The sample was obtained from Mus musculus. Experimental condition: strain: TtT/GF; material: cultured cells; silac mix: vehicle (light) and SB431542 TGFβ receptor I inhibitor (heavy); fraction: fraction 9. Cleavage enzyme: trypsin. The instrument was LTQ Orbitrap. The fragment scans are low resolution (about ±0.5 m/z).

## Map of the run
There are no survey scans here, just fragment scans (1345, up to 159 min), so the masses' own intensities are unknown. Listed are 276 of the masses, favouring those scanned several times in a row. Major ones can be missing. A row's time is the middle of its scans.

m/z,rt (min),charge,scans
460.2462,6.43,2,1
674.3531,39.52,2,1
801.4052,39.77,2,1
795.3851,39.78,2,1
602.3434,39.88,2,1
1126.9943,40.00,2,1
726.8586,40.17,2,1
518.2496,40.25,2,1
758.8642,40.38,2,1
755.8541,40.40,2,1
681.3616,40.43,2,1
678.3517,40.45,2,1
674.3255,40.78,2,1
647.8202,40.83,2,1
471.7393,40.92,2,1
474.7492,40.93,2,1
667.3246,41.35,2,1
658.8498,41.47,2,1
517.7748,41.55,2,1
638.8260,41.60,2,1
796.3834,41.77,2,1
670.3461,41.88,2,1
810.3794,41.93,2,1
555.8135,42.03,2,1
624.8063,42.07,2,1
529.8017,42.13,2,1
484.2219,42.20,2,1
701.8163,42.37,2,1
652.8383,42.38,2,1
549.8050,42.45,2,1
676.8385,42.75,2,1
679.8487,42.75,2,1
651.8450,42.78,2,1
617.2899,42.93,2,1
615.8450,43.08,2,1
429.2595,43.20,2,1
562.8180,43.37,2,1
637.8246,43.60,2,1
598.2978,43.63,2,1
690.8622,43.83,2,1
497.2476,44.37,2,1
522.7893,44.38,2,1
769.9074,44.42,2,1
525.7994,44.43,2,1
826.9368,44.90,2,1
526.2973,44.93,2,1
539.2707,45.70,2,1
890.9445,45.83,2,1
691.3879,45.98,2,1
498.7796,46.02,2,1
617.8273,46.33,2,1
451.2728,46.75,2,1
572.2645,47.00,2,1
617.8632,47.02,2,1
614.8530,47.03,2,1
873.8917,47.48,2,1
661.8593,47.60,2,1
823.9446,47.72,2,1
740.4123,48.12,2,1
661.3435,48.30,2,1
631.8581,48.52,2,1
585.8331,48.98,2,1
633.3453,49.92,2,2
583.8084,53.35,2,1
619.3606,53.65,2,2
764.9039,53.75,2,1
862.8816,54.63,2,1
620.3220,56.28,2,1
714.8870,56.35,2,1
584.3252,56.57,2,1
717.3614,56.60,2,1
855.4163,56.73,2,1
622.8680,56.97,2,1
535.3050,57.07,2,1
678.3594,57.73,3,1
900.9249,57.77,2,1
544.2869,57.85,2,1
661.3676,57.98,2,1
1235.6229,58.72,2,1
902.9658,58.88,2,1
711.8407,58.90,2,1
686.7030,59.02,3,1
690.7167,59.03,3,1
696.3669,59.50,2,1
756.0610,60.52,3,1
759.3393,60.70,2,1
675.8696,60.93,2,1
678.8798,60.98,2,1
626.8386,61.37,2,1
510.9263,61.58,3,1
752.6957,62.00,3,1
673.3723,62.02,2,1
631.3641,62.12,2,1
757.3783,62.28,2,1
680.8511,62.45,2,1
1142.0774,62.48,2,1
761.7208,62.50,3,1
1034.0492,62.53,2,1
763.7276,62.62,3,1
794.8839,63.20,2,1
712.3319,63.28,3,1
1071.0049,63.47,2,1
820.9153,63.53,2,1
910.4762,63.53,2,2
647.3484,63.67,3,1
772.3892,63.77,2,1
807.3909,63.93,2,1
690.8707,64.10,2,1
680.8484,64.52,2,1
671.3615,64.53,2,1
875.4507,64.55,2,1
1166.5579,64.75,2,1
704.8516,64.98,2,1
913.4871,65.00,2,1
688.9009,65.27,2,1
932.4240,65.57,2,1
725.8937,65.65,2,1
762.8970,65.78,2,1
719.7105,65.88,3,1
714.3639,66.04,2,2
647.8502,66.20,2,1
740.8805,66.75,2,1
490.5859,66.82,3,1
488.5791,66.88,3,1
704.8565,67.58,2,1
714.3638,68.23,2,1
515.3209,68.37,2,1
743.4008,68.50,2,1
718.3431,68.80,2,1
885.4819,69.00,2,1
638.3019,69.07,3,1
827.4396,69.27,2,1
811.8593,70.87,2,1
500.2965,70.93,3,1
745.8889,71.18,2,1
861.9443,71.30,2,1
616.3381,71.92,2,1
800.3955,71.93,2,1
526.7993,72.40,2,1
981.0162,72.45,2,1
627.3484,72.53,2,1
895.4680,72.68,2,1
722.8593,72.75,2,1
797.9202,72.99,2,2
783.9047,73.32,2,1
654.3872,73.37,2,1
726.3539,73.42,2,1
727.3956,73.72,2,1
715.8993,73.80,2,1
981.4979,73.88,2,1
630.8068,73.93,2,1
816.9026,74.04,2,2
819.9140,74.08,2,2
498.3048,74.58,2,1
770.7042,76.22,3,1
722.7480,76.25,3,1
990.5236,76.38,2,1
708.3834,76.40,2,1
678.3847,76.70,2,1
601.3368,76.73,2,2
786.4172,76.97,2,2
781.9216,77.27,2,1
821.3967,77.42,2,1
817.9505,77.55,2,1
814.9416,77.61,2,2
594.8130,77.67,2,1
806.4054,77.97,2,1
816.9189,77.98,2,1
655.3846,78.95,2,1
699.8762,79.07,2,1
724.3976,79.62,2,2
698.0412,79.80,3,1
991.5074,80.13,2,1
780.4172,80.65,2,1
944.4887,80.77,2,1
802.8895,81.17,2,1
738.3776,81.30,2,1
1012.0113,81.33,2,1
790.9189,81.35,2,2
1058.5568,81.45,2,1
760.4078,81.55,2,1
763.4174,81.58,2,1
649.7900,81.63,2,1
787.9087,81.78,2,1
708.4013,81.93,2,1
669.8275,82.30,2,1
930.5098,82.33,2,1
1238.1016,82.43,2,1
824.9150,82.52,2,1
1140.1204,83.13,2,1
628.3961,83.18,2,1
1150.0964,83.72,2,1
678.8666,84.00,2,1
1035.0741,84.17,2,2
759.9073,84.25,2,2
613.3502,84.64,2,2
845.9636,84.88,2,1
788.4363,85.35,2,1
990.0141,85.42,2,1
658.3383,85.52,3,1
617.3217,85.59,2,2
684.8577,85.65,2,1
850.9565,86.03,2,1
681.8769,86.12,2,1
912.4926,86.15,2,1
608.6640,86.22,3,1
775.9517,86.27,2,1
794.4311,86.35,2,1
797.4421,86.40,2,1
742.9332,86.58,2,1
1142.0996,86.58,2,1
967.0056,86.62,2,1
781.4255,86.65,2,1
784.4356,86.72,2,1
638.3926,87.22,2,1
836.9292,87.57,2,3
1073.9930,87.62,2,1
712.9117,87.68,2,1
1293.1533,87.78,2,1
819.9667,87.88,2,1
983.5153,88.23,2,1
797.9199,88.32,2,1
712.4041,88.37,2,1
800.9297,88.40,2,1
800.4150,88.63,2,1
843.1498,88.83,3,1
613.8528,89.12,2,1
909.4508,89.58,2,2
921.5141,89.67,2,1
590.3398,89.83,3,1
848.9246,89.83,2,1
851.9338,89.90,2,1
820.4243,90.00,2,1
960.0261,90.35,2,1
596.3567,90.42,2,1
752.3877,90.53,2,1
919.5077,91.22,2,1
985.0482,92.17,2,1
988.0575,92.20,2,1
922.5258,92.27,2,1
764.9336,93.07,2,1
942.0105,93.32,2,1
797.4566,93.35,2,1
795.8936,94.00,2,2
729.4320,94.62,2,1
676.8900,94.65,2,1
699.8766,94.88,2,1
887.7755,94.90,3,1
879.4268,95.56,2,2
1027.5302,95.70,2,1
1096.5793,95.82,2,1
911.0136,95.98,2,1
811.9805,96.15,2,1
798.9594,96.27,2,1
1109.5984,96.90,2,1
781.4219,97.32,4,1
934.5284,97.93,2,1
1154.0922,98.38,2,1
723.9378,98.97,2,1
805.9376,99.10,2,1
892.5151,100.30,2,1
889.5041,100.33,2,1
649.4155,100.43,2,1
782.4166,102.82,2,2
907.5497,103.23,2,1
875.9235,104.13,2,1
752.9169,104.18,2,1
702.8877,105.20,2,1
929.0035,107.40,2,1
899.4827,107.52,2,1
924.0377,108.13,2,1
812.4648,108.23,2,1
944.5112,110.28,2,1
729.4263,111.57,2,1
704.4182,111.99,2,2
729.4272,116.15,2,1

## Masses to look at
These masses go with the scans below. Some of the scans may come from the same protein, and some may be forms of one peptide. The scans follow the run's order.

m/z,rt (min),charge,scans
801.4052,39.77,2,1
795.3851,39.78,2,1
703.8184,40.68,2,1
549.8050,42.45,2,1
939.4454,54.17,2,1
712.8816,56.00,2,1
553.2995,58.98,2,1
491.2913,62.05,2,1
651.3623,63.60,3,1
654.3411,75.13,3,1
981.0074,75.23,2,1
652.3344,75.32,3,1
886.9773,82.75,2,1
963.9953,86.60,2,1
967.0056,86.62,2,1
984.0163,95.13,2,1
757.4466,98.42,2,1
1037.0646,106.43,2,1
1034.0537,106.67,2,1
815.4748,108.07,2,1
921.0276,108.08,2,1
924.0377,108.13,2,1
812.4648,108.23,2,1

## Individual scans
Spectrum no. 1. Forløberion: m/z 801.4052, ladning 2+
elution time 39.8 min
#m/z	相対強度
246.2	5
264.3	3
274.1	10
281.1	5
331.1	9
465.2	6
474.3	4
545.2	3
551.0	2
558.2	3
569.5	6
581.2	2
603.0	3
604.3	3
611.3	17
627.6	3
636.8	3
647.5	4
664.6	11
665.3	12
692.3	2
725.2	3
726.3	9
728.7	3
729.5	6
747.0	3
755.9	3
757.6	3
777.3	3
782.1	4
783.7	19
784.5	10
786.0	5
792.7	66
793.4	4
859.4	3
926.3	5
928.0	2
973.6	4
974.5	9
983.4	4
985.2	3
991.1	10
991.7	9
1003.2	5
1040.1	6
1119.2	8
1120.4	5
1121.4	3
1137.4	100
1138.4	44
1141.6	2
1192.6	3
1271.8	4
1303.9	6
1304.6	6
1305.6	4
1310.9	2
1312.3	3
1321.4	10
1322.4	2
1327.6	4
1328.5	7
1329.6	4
Suggested sequence: C[+57.0215]IGK[+6.0201]PGGSLDNSEQK[+6.0201]
Estimated probability: 99%
Fragment matches: 281.1 -> y2, 611.3 -> y5, 726.3 -> y6, 926.3 -> y8, 983.4 -> y9, 1137.4 -> y11, 1328.5 -> y13, 664.6 -> y13++, 274.1 -> b2, 331.1 -> b3, 465.2 -> b4, 991.7 -> b10, 1192.6 -> b12, 1321.4 -> b13, 545.2 -> b5-NH3, 859.4 -> b9-NH3, 974.5 -> b10-NH3, 1304.6 -> b13-NH3, 792.7 -> parent-H2O++, 1138.4 -> y11 isotope, 1305.6 -> b13-NH3 isotope, 1322.4 -> b13 isotope, 1329.6 -> y13 isotope

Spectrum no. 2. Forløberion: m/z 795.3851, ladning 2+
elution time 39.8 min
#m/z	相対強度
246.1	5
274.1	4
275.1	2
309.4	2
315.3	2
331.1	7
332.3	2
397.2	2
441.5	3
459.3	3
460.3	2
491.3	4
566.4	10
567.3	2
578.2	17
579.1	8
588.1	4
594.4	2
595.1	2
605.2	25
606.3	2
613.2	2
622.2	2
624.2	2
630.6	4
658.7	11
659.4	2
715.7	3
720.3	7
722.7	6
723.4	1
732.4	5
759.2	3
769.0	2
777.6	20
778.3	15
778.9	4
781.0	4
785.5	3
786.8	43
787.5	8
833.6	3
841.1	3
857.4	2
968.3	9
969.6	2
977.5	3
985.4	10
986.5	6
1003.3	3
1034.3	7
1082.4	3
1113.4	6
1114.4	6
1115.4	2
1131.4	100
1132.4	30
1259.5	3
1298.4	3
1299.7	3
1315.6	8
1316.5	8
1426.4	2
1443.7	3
Against scan 1, the neutral mass is about 12.04 Da lighter. Recurring here: scan 1's b2 and b3. Shifted by that mass, divided by the ion's charge: scan 1's y13 to 1316.5, y13++ to 658.7.
Suggested sequence: C[+57.0215]IGKPGGSLDNSEQK
Estimated probability: 99%
Fragment matches: 275.1 -> y2, 605.2 -> y5, 720.3 -> y6, 1034.3 -> y10, 1131.4 -> y11, 566.4 -> y11++, 1259.5 -> y12, 1316.5 -> y13, 658.7 -> y13++, 274.1 -> b2, 331.1 -> b3, 985.4 -> b10, 1315.6 -> b13, 588.1 -> y5-NH3, 1113.4 -> y11-H2O, 968.3 -> b10-NH3, 1082.4 -> b11-NH3, 246.1 -> a2, 606.3 -> y5 isotope, 986.5 -> b10 isotope, 1132.4 -> y11 isotope

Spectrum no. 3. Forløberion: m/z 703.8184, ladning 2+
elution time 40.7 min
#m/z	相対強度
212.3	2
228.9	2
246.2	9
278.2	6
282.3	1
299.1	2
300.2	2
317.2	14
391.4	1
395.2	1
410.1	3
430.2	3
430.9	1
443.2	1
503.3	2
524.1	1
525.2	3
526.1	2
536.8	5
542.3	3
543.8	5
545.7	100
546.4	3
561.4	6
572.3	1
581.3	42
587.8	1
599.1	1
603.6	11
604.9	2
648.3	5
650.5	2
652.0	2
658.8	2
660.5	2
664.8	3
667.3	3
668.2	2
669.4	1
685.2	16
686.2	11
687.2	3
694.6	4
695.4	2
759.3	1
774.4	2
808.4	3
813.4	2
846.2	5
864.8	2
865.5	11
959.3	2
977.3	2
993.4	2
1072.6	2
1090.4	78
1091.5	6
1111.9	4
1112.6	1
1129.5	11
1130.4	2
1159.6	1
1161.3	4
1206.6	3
Suggested sequence: NMAPGAGC[+57.0215]SPGEPR[+6.0201]
Estimated probability: 99%
Fragment matches: 278.2 -> y2, 561.4 -> y5, 648.3 -> y6, 808.4 -> y7, 865.5 -> y8, 993.4 -> y10, 1090.4 -> y11, 545.7 -> y11++, 246.2 -> b2, 317.2 -> b3, 542.3 -> b6, 846.2 -> b9, 1129.5 -> b12, 525.2 -> b6-NH3, 581.3 -> y12++ or b7-H2O, 1091.5 -> y11 isotope, 1130.4 -> b12 isotope

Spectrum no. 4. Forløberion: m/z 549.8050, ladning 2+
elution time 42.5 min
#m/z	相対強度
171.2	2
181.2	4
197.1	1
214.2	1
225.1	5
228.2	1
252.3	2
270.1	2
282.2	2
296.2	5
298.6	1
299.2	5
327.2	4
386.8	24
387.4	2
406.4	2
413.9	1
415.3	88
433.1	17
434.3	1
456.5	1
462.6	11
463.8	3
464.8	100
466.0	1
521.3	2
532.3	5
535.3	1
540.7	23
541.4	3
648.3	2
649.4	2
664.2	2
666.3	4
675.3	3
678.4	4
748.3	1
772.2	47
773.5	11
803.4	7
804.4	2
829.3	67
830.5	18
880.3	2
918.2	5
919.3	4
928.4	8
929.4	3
Suggested sequence: GLVGPELHDR[+6.0201]
Estimated probability: 99%
Fragment matches: 181.2 -> y1, 296.2 -> y2, 433.1 -> y3, 675.3 -> y5, 772.2 -> y6, 386.8 -> y6++, 829.3 -> y7, 415.3 -> y7++, 928.4 -> y8, 464.8 -> y8++, 521.3 -> y9++, 270.1 -> b3, 327.2 -> b4, 666.3 -> b7, 803.4 -> b8, 648.3 -> b7-H2O, 299.2 -> a4, 540.7 -> parent-H2O++, 434.3 -> y3 isotope, 804.4 -> b8 isotope, 830.5 -> y7 isotope, 929.4 -> y8 isotope

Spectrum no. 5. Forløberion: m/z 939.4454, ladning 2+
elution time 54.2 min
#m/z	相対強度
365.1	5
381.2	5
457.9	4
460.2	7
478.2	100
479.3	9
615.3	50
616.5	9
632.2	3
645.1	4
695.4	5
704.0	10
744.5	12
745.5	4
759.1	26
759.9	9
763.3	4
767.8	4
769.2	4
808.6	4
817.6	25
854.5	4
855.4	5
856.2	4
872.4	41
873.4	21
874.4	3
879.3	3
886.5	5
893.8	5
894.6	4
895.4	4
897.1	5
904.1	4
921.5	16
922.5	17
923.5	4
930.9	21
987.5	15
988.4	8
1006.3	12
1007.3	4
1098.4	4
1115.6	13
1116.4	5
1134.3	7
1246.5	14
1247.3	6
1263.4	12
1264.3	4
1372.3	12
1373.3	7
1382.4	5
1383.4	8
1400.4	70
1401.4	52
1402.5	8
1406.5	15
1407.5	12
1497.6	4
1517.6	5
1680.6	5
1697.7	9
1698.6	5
Suggested sequence: MLVQC[+57.0215]MQDQEHPSIR[+6.0201]
Estimated probability: 99%
Fragment matches: 381.2 -> y3, 478.2 -> y4, 615.3 -> y5, 744.5 -> y6, 872.4 -> y7, 987.5 -> y8, 1115.6 -> y9, 1246.5 -> y10, 1406.5 -> y11, 704.0 -> y11++, 767.8 -> y12++, 817.6 -> y13++, 632.2 -> b5, 763.3 -> b6, 1006.3 -> b8, 1134.3 -> b9, 1263.4 -> b10, 1400.4 -> b11, 1497.6 -> b12, 1697.7 -> b14, 460.2 -> y4-H2O, 854.5 -> y7-H2O, 855.4 -> y7-NH3, 1098.4 -> y9-NH3, 1517.6 -> y12-NH3, 1382.4 -> b11-H2O, 1680.6 -> b14-NH3, 479.3 -> y4 isotope, 745.5 -> y6 isotope, 873.4 -> y7 isotope, 1007.3 -> b8 isotope, 1264.3 -> b10 isotope, 1401.4 -> b11 isotope, 1407.5 -> y11 isotope, 1698.6 -> b14 isotope

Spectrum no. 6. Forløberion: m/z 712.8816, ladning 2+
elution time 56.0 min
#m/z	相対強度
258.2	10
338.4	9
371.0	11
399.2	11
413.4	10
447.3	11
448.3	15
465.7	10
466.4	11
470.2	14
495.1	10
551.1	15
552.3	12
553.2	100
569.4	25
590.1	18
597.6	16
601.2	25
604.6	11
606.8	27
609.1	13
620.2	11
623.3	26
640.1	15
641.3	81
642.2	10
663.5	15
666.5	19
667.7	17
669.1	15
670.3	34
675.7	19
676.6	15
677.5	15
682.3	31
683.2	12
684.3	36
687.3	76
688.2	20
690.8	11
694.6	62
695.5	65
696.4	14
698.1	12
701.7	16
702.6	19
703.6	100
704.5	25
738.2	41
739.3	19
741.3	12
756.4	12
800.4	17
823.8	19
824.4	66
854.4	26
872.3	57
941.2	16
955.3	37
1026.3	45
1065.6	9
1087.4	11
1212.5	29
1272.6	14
Suggested sequence: VESAPSLGATLSHR
Estimated probability: 90%
Fragment matches: 399.2 -> y3, 854.4 -> y8, 941.2 -> y9, 663.5 -> y13++, 1026.3 -> b11, 495.1 -> y4-NH3, 553.2 -> b6-H2O, 684.3 -> y6 or b7, 741.3 -> y7 or b8, 703.6 -> parent-H2O++

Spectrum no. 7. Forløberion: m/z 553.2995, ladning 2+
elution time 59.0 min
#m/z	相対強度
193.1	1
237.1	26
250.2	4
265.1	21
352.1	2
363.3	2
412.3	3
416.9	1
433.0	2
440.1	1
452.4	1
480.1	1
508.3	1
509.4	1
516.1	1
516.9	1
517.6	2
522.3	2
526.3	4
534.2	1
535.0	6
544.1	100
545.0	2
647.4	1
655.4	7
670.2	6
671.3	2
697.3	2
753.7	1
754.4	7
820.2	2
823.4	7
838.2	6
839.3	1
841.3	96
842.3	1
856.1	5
Suggested sequence: TYSVEYLPK[+6.0201]
Estimated probability: 99%
Fragment matches: 250.2 -> y2, 363.3 -> y3, 526.3 -> y4, 655.4 -> y5, 754.4 -> y6, 841.3 -> y7, 265.1 -> b2, 823.4 -> y7-H2O, 412.3 -> y7-H2O++, 237.1 -> a2, 544.1 -> parent-H2O++, 842.3 -> y7 isotope

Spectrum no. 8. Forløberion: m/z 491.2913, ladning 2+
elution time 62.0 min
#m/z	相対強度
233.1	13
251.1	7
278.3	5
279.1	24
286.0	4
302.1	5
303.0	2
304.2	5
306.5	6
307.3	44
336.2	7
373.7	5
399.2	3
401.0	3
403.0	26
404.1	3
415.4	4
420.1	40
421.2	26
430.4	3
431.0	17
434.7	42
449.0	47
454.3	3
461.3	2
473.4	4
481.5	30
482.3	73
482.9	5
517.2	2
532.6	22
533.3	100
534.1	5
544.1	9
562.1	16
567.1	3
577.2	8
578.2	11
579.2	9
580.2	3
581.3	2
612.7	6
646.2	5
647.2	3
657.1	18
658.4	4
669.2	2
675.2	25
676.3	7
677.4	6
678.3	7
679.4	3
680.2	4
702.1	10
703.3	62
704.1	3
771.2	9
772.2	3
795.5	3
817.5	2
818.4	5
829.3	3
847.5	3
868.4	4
Suggested sequence: YDGIILPGK[+6.0201]
Estimated probability: 99%
Fragment matches: 307.3 -> y3, 420.1 -> y4, 533.3 -> y5, 703.3 -> y7, 818.4 -> y8, 279.1 -> b2, 336.2 -> b3, 449.0 -> b4, 562.1 -> b5, 675.2 -> b6, 829.3 -> b8, 431.0 -> b4-H2O, 544.1 -> b5-H2O, 657.1 -> b6-H2O, 251.1 -> a2, 482.3 -> parent-H2O++, 676.3 -> b6 isotope, 704.1 -> y7 isotope

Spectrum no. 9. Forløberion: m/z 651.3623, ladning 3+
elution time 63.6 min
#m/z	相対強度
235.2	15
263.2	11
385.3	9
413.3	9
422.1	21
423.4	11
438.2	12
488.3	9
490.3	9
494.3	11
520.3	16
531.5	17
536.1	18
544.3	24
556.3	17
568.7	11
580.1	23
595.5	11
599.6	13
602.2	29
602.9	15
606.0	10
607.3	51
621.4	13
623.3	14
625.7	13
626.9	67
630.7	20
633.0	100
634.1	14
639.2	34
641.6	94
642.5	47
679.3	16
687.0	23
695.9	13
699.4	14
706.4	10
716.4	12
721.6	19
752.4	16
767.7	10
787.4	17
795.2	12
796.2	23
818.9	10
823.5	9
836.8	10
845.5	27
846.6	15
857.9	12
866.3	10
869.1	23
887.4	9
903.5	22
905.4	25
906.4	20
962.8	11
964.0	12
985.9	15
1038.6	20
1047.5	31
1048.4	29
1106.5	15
Suggested sequence: FDVSLLHTK[+6.0201]PEVAAQER[+6.0201]
Estimated probability: 99%
Fragment matches: 438.2 -> y3, 580.1 -> y5, 679.3 -> y6, 905.4 -> y8, 520.3 -> y9++, 639.2 -> y11++, 695.9 -> y12++, 752.4 -> y13++, 796.2 -> y14++, 845.5 -> y15++, 1047.5 -> b9, 687.0 -> b12++ or y12-H2O++

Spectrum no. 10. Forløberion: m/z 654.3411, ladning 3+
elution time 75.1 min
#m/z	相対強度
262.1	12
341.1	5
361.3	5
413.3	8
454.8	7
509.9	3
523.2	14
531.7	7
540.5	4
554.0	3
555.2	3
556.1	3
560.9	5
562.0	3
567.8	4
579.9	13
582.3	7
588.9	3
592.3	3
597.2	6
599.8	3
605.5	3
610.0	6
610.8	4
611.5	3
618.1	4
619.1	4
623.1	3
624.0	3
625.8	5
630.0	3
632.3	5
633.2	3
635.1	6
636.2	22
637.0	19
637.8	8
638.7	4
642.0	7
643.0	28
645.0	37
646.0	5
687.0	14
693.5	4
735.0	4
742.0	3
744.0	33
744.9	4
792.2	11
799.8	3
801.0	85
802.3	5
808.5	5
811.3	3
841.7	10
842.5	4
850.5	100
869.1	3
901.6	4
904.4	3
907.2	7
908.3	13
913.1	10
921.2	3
Suggested sequence: FNVNNTILHPEIVEC[+57.0215]R[+6.0201]
Estimated probability: 99%
Fragment matches: 341.1 -> y2, 908.3 -> y7, 523.2 -> y8++, 579.9 -> y9++, 636.2 -> y10++, 687.0 -> y11++, 744.0 -> y12++, 801.0 -> y13++, 850.5 -> y14++, 262.1 -> b2, 361.3 -> b3, 792.2 -> y13-H2O++, 841.7 -> y14-H2O++

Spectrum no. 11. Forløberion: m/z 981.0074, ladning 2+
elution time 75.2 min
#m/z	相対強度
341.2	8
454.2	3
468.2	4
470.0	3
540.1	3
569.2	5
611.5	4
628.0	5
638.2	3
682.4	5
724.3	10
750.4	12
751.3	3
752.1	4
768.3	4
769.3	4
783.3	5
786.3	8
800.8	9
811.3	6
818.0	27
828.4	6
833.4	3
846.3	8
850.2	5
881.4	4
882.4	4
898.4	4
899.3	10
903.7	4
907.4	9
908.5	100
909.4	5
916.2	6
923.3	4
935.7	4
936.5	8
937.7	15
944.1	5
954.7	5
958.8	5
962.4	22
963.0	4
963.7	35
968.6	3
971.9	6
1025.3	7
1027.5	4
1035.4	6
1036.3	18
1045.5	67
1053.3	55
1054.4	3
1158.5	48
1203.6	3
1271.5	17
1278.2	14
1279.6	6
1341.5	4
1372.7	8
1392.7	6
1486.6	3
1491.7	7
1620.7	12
Same neutral mass as scan 10, in a different charge state and at about the same time. Shared peaks include that scan's y2, y7 and y13++.
Suggested sequence: FNVNNTILHPEIVEC[+57.0215]R[+6.0201]
Estimated probability: 99%
Fragment matches: 341.2 -> y2, 470.0 -> y3, 569.2 -> y4, 682.4 -> y5, 811.3 -> y6, 908.5 -> y7, 1045.5 -> y8, 1158.5 -> y9, 1271.5 -> y10, 1372.7 -> y11, 1486.6 -> y12, 800.8 -> y13++, 907.4 -> y15++, 916.2 -> b8, 1053.3 -> b9, 1279.6 -> b11, 1392.7 -> b12, 1491.7 -> b13, 1620.7 -> b14, 1027.5 -> y8-H2O, 786.3 -> b7-NH3, 898.4 -> b8-H2O, 899.3 -> b8-NH3, 1035.4 -> b9-H2O, 1036.3 -> b9-NH3, 971.9 -> parent-H2O++, 909.4 -> y7 isotope, 1054.4 -> b9 isotope

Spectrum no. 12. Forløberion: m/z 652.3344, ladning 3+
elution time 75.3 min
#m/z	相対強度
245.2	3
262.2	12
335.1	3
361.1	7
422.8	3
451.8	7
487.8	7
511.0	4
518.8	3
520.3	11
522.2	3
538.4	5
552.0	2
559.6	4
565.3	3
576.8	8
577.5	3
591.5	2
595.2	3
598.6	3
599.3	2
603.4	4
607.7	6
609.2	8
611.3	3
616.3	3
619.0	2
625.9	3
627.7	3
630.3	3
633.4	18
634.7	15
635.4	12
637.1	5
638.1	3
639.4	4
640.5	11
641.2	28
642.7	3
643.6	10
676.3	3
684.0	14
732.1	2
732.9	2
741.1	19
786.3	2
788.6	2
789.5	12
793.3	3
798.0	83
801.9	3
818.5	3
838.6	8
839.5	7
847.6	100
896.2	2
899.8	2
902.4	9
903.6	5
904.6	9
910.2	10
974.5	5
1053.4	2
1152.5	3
Against scan 11, this peptide measures about 6.02 Da lighter. Shared peaks include that scan's b9. Moved by the same mass, divided by the ion's charge: that scan's y2 to 335.1, y5 to 676.3, y7 to 902.4, y9 to 1152.5, y13++ to 798.0.
Suggested sequence: FNVNNTILHPEIVEC[+57.0215]R
Estimated probability: 99%
Fragment matches: 335.1 -> y2, 676.3 -> y5, 902.4 -> y7, 520.3 -> y8++, 1152.5 -> y9, 576.8 -> y9++, 633.4 -> y10++, 684.0 -> y11++, 741.1 -> y12++, 798.0 -> y13++, 847.6 -> y14++, 904.6 -> y15++, 262.2 -> b2, 361.1 -> b3, 1053.4 -> b9, 640.5 -> b11++

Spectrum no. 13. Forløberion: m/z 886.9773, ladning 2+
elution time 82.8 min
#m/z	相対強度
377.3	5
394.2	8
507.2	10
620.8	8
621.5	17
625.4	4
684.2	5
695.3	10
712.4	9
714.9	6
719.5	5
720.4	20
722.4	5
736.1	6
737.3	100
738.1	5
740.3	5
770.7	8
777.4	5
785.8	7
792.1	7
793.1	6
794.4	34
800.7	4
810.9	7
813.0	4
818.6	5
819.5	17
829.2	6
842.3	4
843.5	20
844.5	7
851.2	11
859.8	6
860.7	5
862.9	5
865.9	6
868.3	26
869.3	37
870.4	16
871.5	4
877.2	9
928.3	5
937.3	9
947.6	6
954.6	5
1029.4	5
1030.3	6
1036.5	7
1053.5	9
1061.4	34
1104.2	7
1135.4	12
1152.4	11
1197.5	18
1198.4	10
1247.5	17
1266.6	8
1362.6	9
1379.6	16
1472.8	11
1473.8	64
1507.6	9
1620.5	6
Suggested sequence: NANPEWNQVVNLQIK[+6.0201]
Estimated probability: 99%
Fragment matches: 394.2 -> y3, 507.2 -> y4, 621.5 -> y5, 720.4 -> y6, 819.5 -> y7, 947.6 -> y8, 1061.4 -> y9, 1247.5 -> y10, 1473.8 -> y12, 737.3 -> y12++, 794.4 -> y13++, 712.4 -> b6, 954.6 -> b8, 1053.5 -> b9, 1152.4 -> b10, 1266.6 -> b11, 1379.6 -> b12, 1507.6 -> b13, 377.3 -> y3-NH3, 695.3 -> b6-NH3, 937.3 -> b8-NH3, 1036.5 -> b9-NH3, 1135.4 -> b10-NH3, 1362.6 -> b12-NH3, 684.2 -> a6

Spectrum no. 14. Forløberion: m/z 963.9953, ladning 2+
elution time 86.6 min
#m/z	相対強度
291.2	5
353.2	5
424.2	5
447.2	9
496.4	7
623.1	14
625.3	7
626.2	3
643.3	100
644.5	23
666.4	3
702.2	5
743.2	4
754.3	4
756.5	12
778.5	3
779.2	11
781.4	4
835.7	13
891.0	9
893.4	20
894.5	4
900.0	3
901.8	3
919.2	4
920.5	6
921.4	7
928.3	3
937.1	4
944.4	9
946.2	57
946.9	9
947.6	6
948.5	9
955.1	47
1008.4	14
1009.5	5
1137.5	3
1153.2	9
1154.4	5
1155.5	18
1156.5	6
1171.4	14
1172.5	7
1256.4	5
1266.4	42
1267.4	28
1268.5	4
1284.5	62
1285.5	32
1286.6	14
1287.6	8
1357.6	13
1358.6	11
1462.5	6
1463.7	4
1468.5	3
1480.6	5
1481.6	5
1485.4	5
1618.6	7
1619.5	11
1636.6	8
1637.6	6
Suggested sequence: EQLAQAMFDHIPVGVGSK
Estimated probability: 99%
Fragment matches: 291.2 -> y3, 447.2 -> y5, 643.3 -> y7, 756.5 -> y8, 893.4 -> y9, 1008.4 -> y10, 1155.5 -> y11, 1286.6 -> y12, 1357.6 -> y13, 743.2 -> y14++, 779.2 -> y15++, 835.7 -> y16++, 1171.4 -> b10, 1284.5 -> b11, 1480.6 -> b13, 1636.6 -> b15, 625.3 -> y7-H2O, 1137.5 -> y11-H2O, 1468.5 -> y14-NH3, 353.2 -> b3-H2O, 424.2 -> b4-H2O, 623.1 -> b6-H2O, 754.3 -> b7-H2O, 1266.4 -> b11-H2O, 1256.4 -> a11, 955.1 -> parent-H2O++, 644.5 -> y7 isotope, 894.5 -> y9 isotope, 1009.5 -> y10 isotope, 1156.5 -> y11 isotope, 1172.5 -> b10 isotope, 1285.5 -> b11 isotope, 1287.6 -> y12 isotope, 1358.6 -> y13 isotope, 1481.6 -> b13 isotope, 1637.6 -> b15 isotope

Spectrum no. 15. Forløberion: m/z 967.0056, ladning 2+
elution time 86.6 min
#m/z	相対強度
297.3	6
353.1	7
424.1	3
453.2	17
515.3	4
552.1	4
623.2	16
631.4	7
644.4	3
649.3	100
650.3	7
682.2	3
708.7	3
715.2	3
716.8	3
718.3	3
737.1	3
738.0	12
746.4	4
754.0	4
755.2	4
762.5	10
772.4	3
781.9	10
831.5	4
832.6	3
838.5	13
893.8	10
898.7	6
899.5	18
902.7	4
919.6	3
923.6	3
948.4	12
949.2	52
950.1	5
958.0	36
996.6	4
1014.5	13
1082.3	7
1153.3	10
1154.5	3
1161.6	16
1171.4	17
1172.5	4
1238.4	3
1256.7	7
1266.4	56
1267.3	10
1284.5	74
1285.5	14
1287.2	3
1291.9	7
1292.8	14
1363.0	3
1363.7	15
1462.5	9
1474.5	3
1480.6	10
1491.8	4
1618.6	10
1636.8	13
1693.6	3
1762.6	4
Against scan 14, the neutral mass is about 6.02 Da heavier. Recurring here: that scan's b10, b11, b13 and b15. Shifted by that mass: scan 14's y3 to 297.3, y5 to 453.2, y7 to 649.3, y8 to 762.5, y9 to 899.5.
Suggested sequence: EQLAQAMFDHIPVGVGSK[+6.0201]
Estimated probability: 99%
Fragment matches: 297.3 -> y3, 453.2 -> y5, 649.3 -> y7, 762.5 -> y8, 899.5 -> y9, 1014.5 -> y10, 1161.6 -> y11, 1292.8 -> y12, 1363.7 -> y13, 1491.8 -> y14, 746.4 -> y14++, 781.9 -> y15++, 772.4 -> b7, 919.6 -> b8, 1171.4 -> b10, 1284.5 -> b11, 1480.6 -> b13, 1636.8 -> b15, 631.4 -> y7-H2O, 996.6 -> y10-H2O, 353.1 -> b3-H2O, 424.1 -> b4-H2O, 552.1 -> b5-H2O, 623.2 -> b6-H2O, 1153.3 -> b10-H2O, 1266.4 -> b11-H2O, 1462.5 -> b13-H2O, 1618.6 -> b15-H2O, 1256.7 -> a11, 838.5 -> y16++ or b16-H2O++, 958.0 -> parent-H2O++, 650.3 -> y7 isotope, 1172.5 -> b10 isotope, 1267.3 -> b11-H2O isotope, 1285.5 -> b11 isotope

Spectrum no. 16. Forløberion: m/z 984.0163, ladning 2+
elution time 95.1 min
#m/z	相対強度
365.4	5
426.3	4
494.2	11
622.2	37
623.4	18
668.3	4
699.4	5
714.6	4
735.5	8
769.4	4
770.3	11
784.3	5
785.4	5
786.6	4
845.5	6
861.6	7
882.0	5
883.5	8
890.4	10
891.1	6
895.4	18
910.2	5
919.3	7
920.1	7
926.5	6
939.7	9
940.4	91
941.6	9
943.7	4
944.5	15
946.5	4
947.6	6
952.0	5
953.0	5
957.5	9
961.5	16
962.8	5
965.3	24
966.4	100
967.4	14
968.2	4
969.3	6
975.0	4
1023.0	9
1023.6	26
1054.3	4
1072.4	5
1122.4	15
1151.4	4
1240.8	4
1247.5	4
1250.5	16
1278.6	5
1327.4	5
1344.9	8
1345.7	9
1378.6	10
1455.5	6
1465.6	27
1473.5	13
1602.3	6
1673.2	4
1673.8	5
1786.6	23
Suggested sequence: MLSAVSQQVQC[+57.0215]IQEALR[+6.0201]
Estimated probability: 99%
Fragment matches: 365.4 -> y3, 494.2 -> y4, 622.2 -> y5, 735.5 -> y6, 895.4 -> y7, 1023.6 -> y8, 1122.4 -> y9, 1250.5 -> y10, 1378.6 -> y11, 1465.6 -> y12, 845.5 -> b8, 944.5 -> b9, 1072.4 -> b10, 1345.7 -> b12, 1473.5 -> b13, 1673.8 -> b15, 1786.6 -> b16, 699.4 -> b7-H2O, 926.5 -> b9-H2O, 1054.3 -> b10-H2O, 1455.5 -> b13-H2O, 975.0 -> parent-H2O++, 623.4 -> y5 isotope

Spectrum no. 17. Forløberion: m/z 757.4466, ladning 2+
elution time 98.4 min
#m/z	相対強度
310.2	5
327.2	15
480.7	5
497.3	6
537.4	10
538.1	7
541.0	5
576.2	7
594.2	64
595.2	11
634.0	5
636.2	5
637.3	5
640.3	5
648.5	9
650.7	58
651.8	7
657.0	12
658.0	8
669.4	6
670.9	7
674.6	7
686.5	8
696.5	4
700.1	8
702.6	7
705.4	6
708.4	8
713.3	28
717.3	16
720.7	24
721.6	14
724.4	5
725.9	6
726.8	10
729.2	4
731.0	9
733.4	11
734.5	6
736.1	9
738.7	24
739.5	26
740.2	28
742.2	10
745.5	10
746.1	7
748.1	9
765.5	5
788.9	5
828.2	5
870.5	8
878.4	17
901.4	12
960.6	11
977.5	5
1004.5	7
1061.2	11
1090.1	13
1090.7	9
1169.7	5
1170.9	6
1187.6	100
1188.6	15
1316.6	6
Suggested sequence: NVLPVLNNLLENR[+6.0201]
Estimated probability: 99%
Fragment matches: 537.4 -> y4, 878.4 -> y7, 1187.6 -> y10, 594.2 -> y10++, 327.2 -> b3, 636.2 -> b6, 977.5 -> b9, 1169.7 -> y10-H2O, 310.2 -> b3-NH3, 733.4 -> b7-NH3, 960.6 -> b9-NH3, 1316.6 -> b12-NH3, 650.7 -> y5 or y11++, 1090.7 -> b10 or y9, 734.5 -> b7-NH3 isotope, 1188.6 -> y10 isotope

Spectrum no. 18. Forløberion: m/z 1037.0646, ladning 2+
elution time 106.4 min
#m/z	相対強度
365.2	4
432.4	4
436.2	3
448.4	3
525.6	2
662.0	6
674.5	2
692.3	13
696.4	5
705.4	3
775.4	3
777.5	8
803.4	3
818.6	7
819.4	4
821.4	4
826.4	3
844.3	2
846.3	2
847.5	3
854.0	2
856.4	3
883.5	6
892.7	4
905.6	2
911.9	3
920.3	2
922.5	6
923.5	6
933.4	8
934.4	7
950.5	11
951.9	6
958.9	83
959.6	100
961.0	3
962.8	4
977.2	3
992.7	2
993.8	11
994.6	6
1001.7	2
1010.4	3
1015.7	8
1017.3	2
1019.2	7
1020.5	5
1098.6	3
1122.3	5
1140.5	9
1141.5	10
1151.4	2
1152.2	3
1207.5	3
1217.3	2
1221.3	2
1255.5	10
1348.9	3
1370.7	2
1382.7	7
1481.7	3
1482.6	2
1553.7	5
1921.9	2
Suggested sequence: GVPPAVALLDFATEPYHAAK[+6.0201]
Estimated probability: 99%
Fragment matches: 692.3 -> y6, 821.4 -> y7, 922.5 -> y8, 993.8 -> y9, 1140.5 -> y10, 1255.5 -> y11, 1481.7 -> y13, 826.4 -> y15++, 958.9 -> y18++, 705.4 -> b8, 818.6 -> b9, 933.4 -> b10, 1151.4 -> b12, 803.4 -> y7-H2O, 1122.3 -> y10-H2O, 950.5 -> y18-H2O++ or y18-NH3++, 819.4 -> b9 isotope, 994.6 -> y9 isotope, 1482.6 -> y13 isotope

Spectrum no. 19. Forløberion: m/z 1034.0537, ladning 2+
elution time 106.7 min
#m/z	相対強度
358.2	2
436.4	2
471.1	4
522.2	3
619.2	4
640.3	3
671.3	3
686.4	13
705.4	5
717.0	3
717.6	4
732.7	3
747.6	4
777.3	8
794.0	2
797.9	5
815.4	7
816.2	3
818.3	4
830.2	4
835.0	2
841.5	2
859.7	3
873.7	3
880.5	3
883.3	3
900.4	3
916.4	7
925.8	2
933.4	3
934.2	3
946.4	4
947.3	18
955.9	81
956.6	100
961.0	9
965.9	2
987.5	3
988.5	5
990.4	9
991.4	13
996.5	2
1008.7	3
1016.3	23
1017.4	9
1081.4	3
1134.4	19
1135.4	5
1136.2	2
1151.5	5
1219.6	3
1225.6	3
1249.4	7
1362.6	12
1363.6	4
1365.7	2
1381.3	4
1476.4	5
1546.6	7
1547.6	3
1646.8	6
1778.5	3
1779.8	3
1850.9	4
Relative to scan 18, this peptide measures about 6.02 Da lighter. The peaks in common include that scan's b8, b9, b10 and b12. Moved by the same mass: that scan's y6 to 686.4, y7 to 815.4, y8 to 916.4, y9 to 987.5, y10 to 1134.4.
Suggested sequence: GVPPAVALLDFATEPYHAAK
Estimated probability: 99%
Fragment matches: 686.4 -> y6, 815.4 -> y7, 916.4 -> y8, 987.5 -> y9, 1134.4 -> y10, 1249.4 -> y11, 1362.6 -> y12, 1546.6 -> y14, 955.9 -> y18++, 705.4 -> b8, 818.3 -> b9, 933.4 -> b10, 1151.5 -> b12, 961.0 -> b19++, 947.3 -> y18-H2O++ or y18-NH3++, 816.2 -> y7 isotope, 1135.4 -> y10 isotope, 1547.6 -> y14 isotope

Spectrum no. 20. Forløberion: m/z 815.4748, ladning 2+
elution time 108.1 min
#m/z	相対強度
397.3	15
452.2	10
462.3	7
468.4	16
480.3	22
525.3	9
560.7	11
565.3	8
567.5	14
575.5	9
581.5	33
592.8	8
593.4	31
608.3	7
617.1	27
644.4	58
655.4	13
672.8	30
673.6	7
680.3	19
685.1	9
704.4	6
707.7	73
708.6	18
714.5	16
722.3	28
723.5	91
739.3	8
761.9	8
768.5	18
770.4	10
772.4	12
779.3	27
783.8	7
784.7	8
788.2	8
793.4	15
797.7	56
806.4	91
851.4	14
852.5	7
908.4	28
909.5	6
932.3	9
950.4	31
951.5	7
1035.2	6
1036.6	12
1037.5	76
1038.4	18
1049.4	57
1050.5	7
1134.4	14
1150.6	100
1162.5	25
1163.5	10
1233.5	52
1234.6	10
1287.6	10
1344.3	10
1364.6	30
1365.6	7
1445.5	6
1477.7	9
Suggested sequence: ALTGHLEEVVLAMLK[+6.0201]
Estimated probability: 99%
Fragment matches: 397.3 -> y3, 468.4 -> y4, 680.3 -> y6, 779.3 -> y7, 908.4 -> y8, 1037.5 -> y9, 1150.6 -> y10, 1287.6 -> y11, 644.4 -> y11++, 672.8 -> y12++, 1445.5 -> y13, 723.5 -> y13++, 480.3 -> b5, 593.4 -> b6, 722.3 -> b7, 851.4 -> b8, 950.4 -> b9, 1049.4 -> b10, 525.3 -> b10++, 1162.5 -> b11, 1233.5 -> b12, 1364.6 -> b13, 1477.7 -> b14, 739.3 -> b14++, 462.3 -> b5-H2O, 704.4 -> b7-H2O, 932.3 -> b9-H2O, 452.2 -> a5, 565.3 -> a6, 581.5 -> y5 or b11++, 806.4 -> parent-H2O++, 852.5 -> b8 isotope, 909.5 -> y8 isotope, 951.5 -> b9 isotope, 1038.4 -> y9 isotope, 1050.5 -> b10 isotope, 1163.5 -> b11 isotope, 1234.6 -> b12 isotope, 1365.6 -> b13 isotope

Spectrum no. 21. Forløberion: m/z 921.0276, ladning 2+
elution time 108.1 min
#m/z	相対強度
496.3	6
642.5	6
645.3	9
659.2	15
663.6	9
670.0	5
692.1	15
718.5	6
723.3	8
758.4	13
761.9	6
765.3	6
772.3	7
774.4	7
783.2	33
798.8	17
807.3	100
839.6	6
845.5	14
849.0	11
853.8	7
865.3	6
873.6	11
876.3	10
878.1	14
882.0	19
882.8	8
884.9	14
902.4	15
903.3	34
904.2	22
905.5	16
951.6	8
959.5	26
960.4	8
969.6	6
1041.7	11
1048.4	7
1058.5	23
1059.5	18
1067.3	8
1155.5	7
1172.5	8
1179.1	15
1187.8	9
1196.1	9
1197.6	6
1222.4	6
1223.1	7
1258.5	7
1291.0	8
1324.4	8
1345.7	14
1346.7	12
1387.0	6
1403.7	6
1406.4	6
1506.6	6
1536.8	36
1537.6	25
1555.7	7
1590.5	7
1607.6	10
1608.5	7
Suggested sequence: VEPAVSSIVNSIQVLASK
Estimated probability: 99%
Fragment matches: 645.3 -> y6, 758.4 -> y7, 845.5 -> y8, 959.5 -> y9, 1058.5 -> y10, 1345.7 -> y13, 807.3 -> y16++, 496.3 -> b5, 783.2 -> b8, 1536.8 -> b15, 765.3 -> b8-H2O, 960.4 -> y9 isotope, 1059.5 -> y10 isotope, 1346.7 -> y13 isotope

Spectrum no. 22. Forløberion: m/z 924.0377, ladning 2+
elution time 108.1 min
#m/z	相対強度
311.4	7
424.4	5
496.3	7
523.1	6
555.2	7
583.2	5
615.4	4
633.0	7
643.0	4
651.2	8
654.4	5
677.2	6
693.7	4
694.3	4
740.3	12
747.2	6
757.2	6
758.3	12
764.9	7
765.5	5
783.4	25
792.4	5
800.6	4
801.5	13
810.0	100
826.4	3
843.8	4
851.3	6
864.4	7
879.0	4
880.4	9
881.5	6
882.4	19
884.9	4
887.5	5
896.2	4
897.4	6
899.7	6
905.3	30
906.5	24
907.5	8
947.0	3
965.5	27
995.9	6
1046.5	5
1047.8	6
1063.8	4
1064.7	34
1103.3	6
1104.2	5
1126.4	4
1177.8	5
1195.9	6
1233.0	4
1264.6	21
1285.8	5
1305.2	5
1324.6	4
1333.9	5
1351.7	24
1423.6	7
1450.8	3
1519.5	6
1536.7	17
Relative to scan 21, this peptide measures about 6.02 Da heavier. Recurring here: that scan's b5, b8 and b15. Moved by the same mass: scan 21's y6 to 651.2, y8 to 851.3, y9 to 965.5, y10 to 1064.7, y13 to 1351.7.
Suggested sequence: VEPAVSSIVNSIQVLASK[+6.0201]
Estimated probability: 99%
Fragment matches: 424.4 -> y4, 523.1 -> y5, 651.2 -> y6, 851.3 -> y8, 965.5 -> y9, 1064.7 -> y10, 1177.8 -> y11, 1264.6 -> y12, 1351.7 -> y13, 1450.8 -> y14, 810.0 -> y16++, 496.3 -> b5, 583.2 -> b6, 783.4 -> b8, 882.4 -> b9, 1324.6 -> b13, 1423.6 -> b14, 1536.7 -> b15, 1046.5 -> y10-H2O, 864.4 -> b9-H2O, 555.2 -> a6

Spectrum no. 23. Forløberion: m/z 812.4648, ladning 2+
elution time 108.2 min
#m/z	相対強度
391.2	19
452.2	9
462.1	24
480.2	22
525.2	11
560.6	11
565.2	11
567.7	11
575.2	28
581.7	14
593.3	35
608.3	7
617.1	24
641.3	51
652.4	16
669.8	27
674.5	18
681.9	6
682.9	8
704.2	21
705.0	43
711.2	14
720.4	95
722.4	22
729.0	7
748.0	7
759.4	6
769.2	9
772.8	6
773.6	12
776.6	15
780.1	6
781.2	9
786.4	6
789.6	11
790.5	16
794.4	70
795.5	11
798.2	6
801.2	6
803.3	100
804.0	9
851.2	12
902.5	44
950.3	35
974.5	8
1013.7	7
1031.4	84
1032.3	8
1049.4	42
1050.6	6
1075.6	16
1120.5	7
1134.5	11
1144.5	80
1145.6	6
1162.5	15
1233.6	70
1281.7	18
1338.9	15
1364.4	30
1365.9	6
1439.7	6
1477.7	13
Against scan 20, the neutral mass is about 6.02 Da lighter. Recurring here: scan 20's b7, b8, b9, b10, b10++, b11, b12 and b14. Shifted by that mass: that scan's y3 to 391.2, y6 to 674.5, y7 to 773.6, y8 to 902.5, y9 to 1031.4.
Suggested sequence: ALTGHLEEVVLAMLK
Estimated probability: 99%
Fragment matches: 391.2 -> y3, 674.5 -> y6, 773.6 -> y7, 902.5 -> y8, 1031.4 -> y9, 1144.5 -> y10, 1281.7 -> y11, 641.3 -> y11++, 1338.9 -> y12, 669.8 -> y12++, 1439.7 -> y13, 720.4 -> y13++, 480.2 -> b5, 593.3 -> b6, 722.4 -> b7, 851.2 -> b8, 950.3 -> b9, 1049.4 -> b10, 525.2 -> b10++, 1162.5 -> b11, 581.7 -> b11++, 1233.6 -> b12, 682.9 -> b13++, 1477.7 -> b14, 704.2 -> b7-H2O, 565.2 -> a6, 452.2 -> a5 or y8++, 462.1 -> y4 or b5-H2O, 575.2 -> y5 or b6-H2O, 803.3 -> parent-H2O++, 1032.3 -> y9 isotope, 1050.6 -> b10 isotope, 1145.6 -> y10 isotope

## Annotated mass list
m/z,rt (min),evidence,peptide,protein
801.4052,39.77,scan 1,C[+57.0215]IGK[+6.0201]PGGSLDNSEQK[+6.0201],Timm13
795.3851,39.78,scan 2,C[+57.0215]IGKPGGSLDNSEQK,Timm13
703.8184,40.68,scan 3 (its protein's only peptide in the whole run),NMAPGAGC[+57.0215]SPGEPR[+6.0201],Tnks1bp1 (rests on one peptide)
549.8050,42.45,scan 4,GLVGPELHDR[+6.0201],Plec
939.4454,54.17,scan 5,MLVQC[+57.0215]MQDQEHPSIR[+6.0201],Ipo5
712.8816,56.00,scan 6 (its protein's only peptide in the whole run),VESAPSLGATLSHR,Zfp831 (rests on one peptide)
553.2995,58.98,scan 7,TYSVEYLPK[+6.0201],Flnb
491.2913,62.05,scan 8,YDGIILPGK[+6.0201],Rpl11
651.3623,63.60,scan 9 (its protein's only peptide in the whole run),FDVSLLHTK[+6.0201]PEVAAQER[+6.0201],Avil (rests on one peptide)
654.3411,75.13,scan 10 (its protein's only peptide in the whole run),FNVNNTILHPEIVEC[+57.0215]R[+6.0201],Pepd (rests on one peptide)
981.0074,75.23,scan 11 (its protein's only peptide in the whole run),FNVNNTILHPEIVEC[+57.0215]R[+6.0201],Pepd (rests on one peptide)
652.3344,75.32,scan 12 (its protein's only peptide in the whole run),FNVNNTILHPEIVEC[+57.0215]R,Pepd (rests on one peptide)
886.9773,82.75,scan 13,NANPEWNQVVNLQIK[+6.0201],Myof
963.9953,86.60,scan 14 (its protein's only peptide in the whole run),EQLAQAMFDHIPVGVGSK,Rtcb (rests on one peptide)
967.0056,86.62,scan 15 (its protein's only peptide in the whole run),EQLAQAMFDHIPVGVGSK[+6.0201],Rtcb (rests on one peptide)
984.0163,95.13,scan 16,MLSAVSQQVQC[+57.0215]IQEALR[+6.0201],Dync1h1
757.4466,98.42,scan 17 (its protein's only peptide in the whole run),NVLPVLNNLLENR[+6.0201],Vwa8 (rests on one peptide)
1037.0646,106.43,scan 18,GVPPAVALLDFATEPYHAAK[+6.0201],Cspg4
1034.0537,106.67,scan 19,GVPPAVALLDFATEPYHAAK,Cspg4
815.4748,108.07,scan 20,ALTGHLEEVVLAMLK[+6.0201],Anxa1
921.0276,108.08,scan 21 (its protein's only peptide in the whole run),VEPAVSSIVNSIQVLASK,Rrbp1 (rests on one peptide)
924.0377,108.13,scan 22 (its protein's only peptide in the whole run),VEPAVSSIVNSIQVLASK[+6.0201],Rrbp1 (rests on one peptide)
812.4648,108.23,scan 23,ALTGHLEEVVLAMLK,Anxa1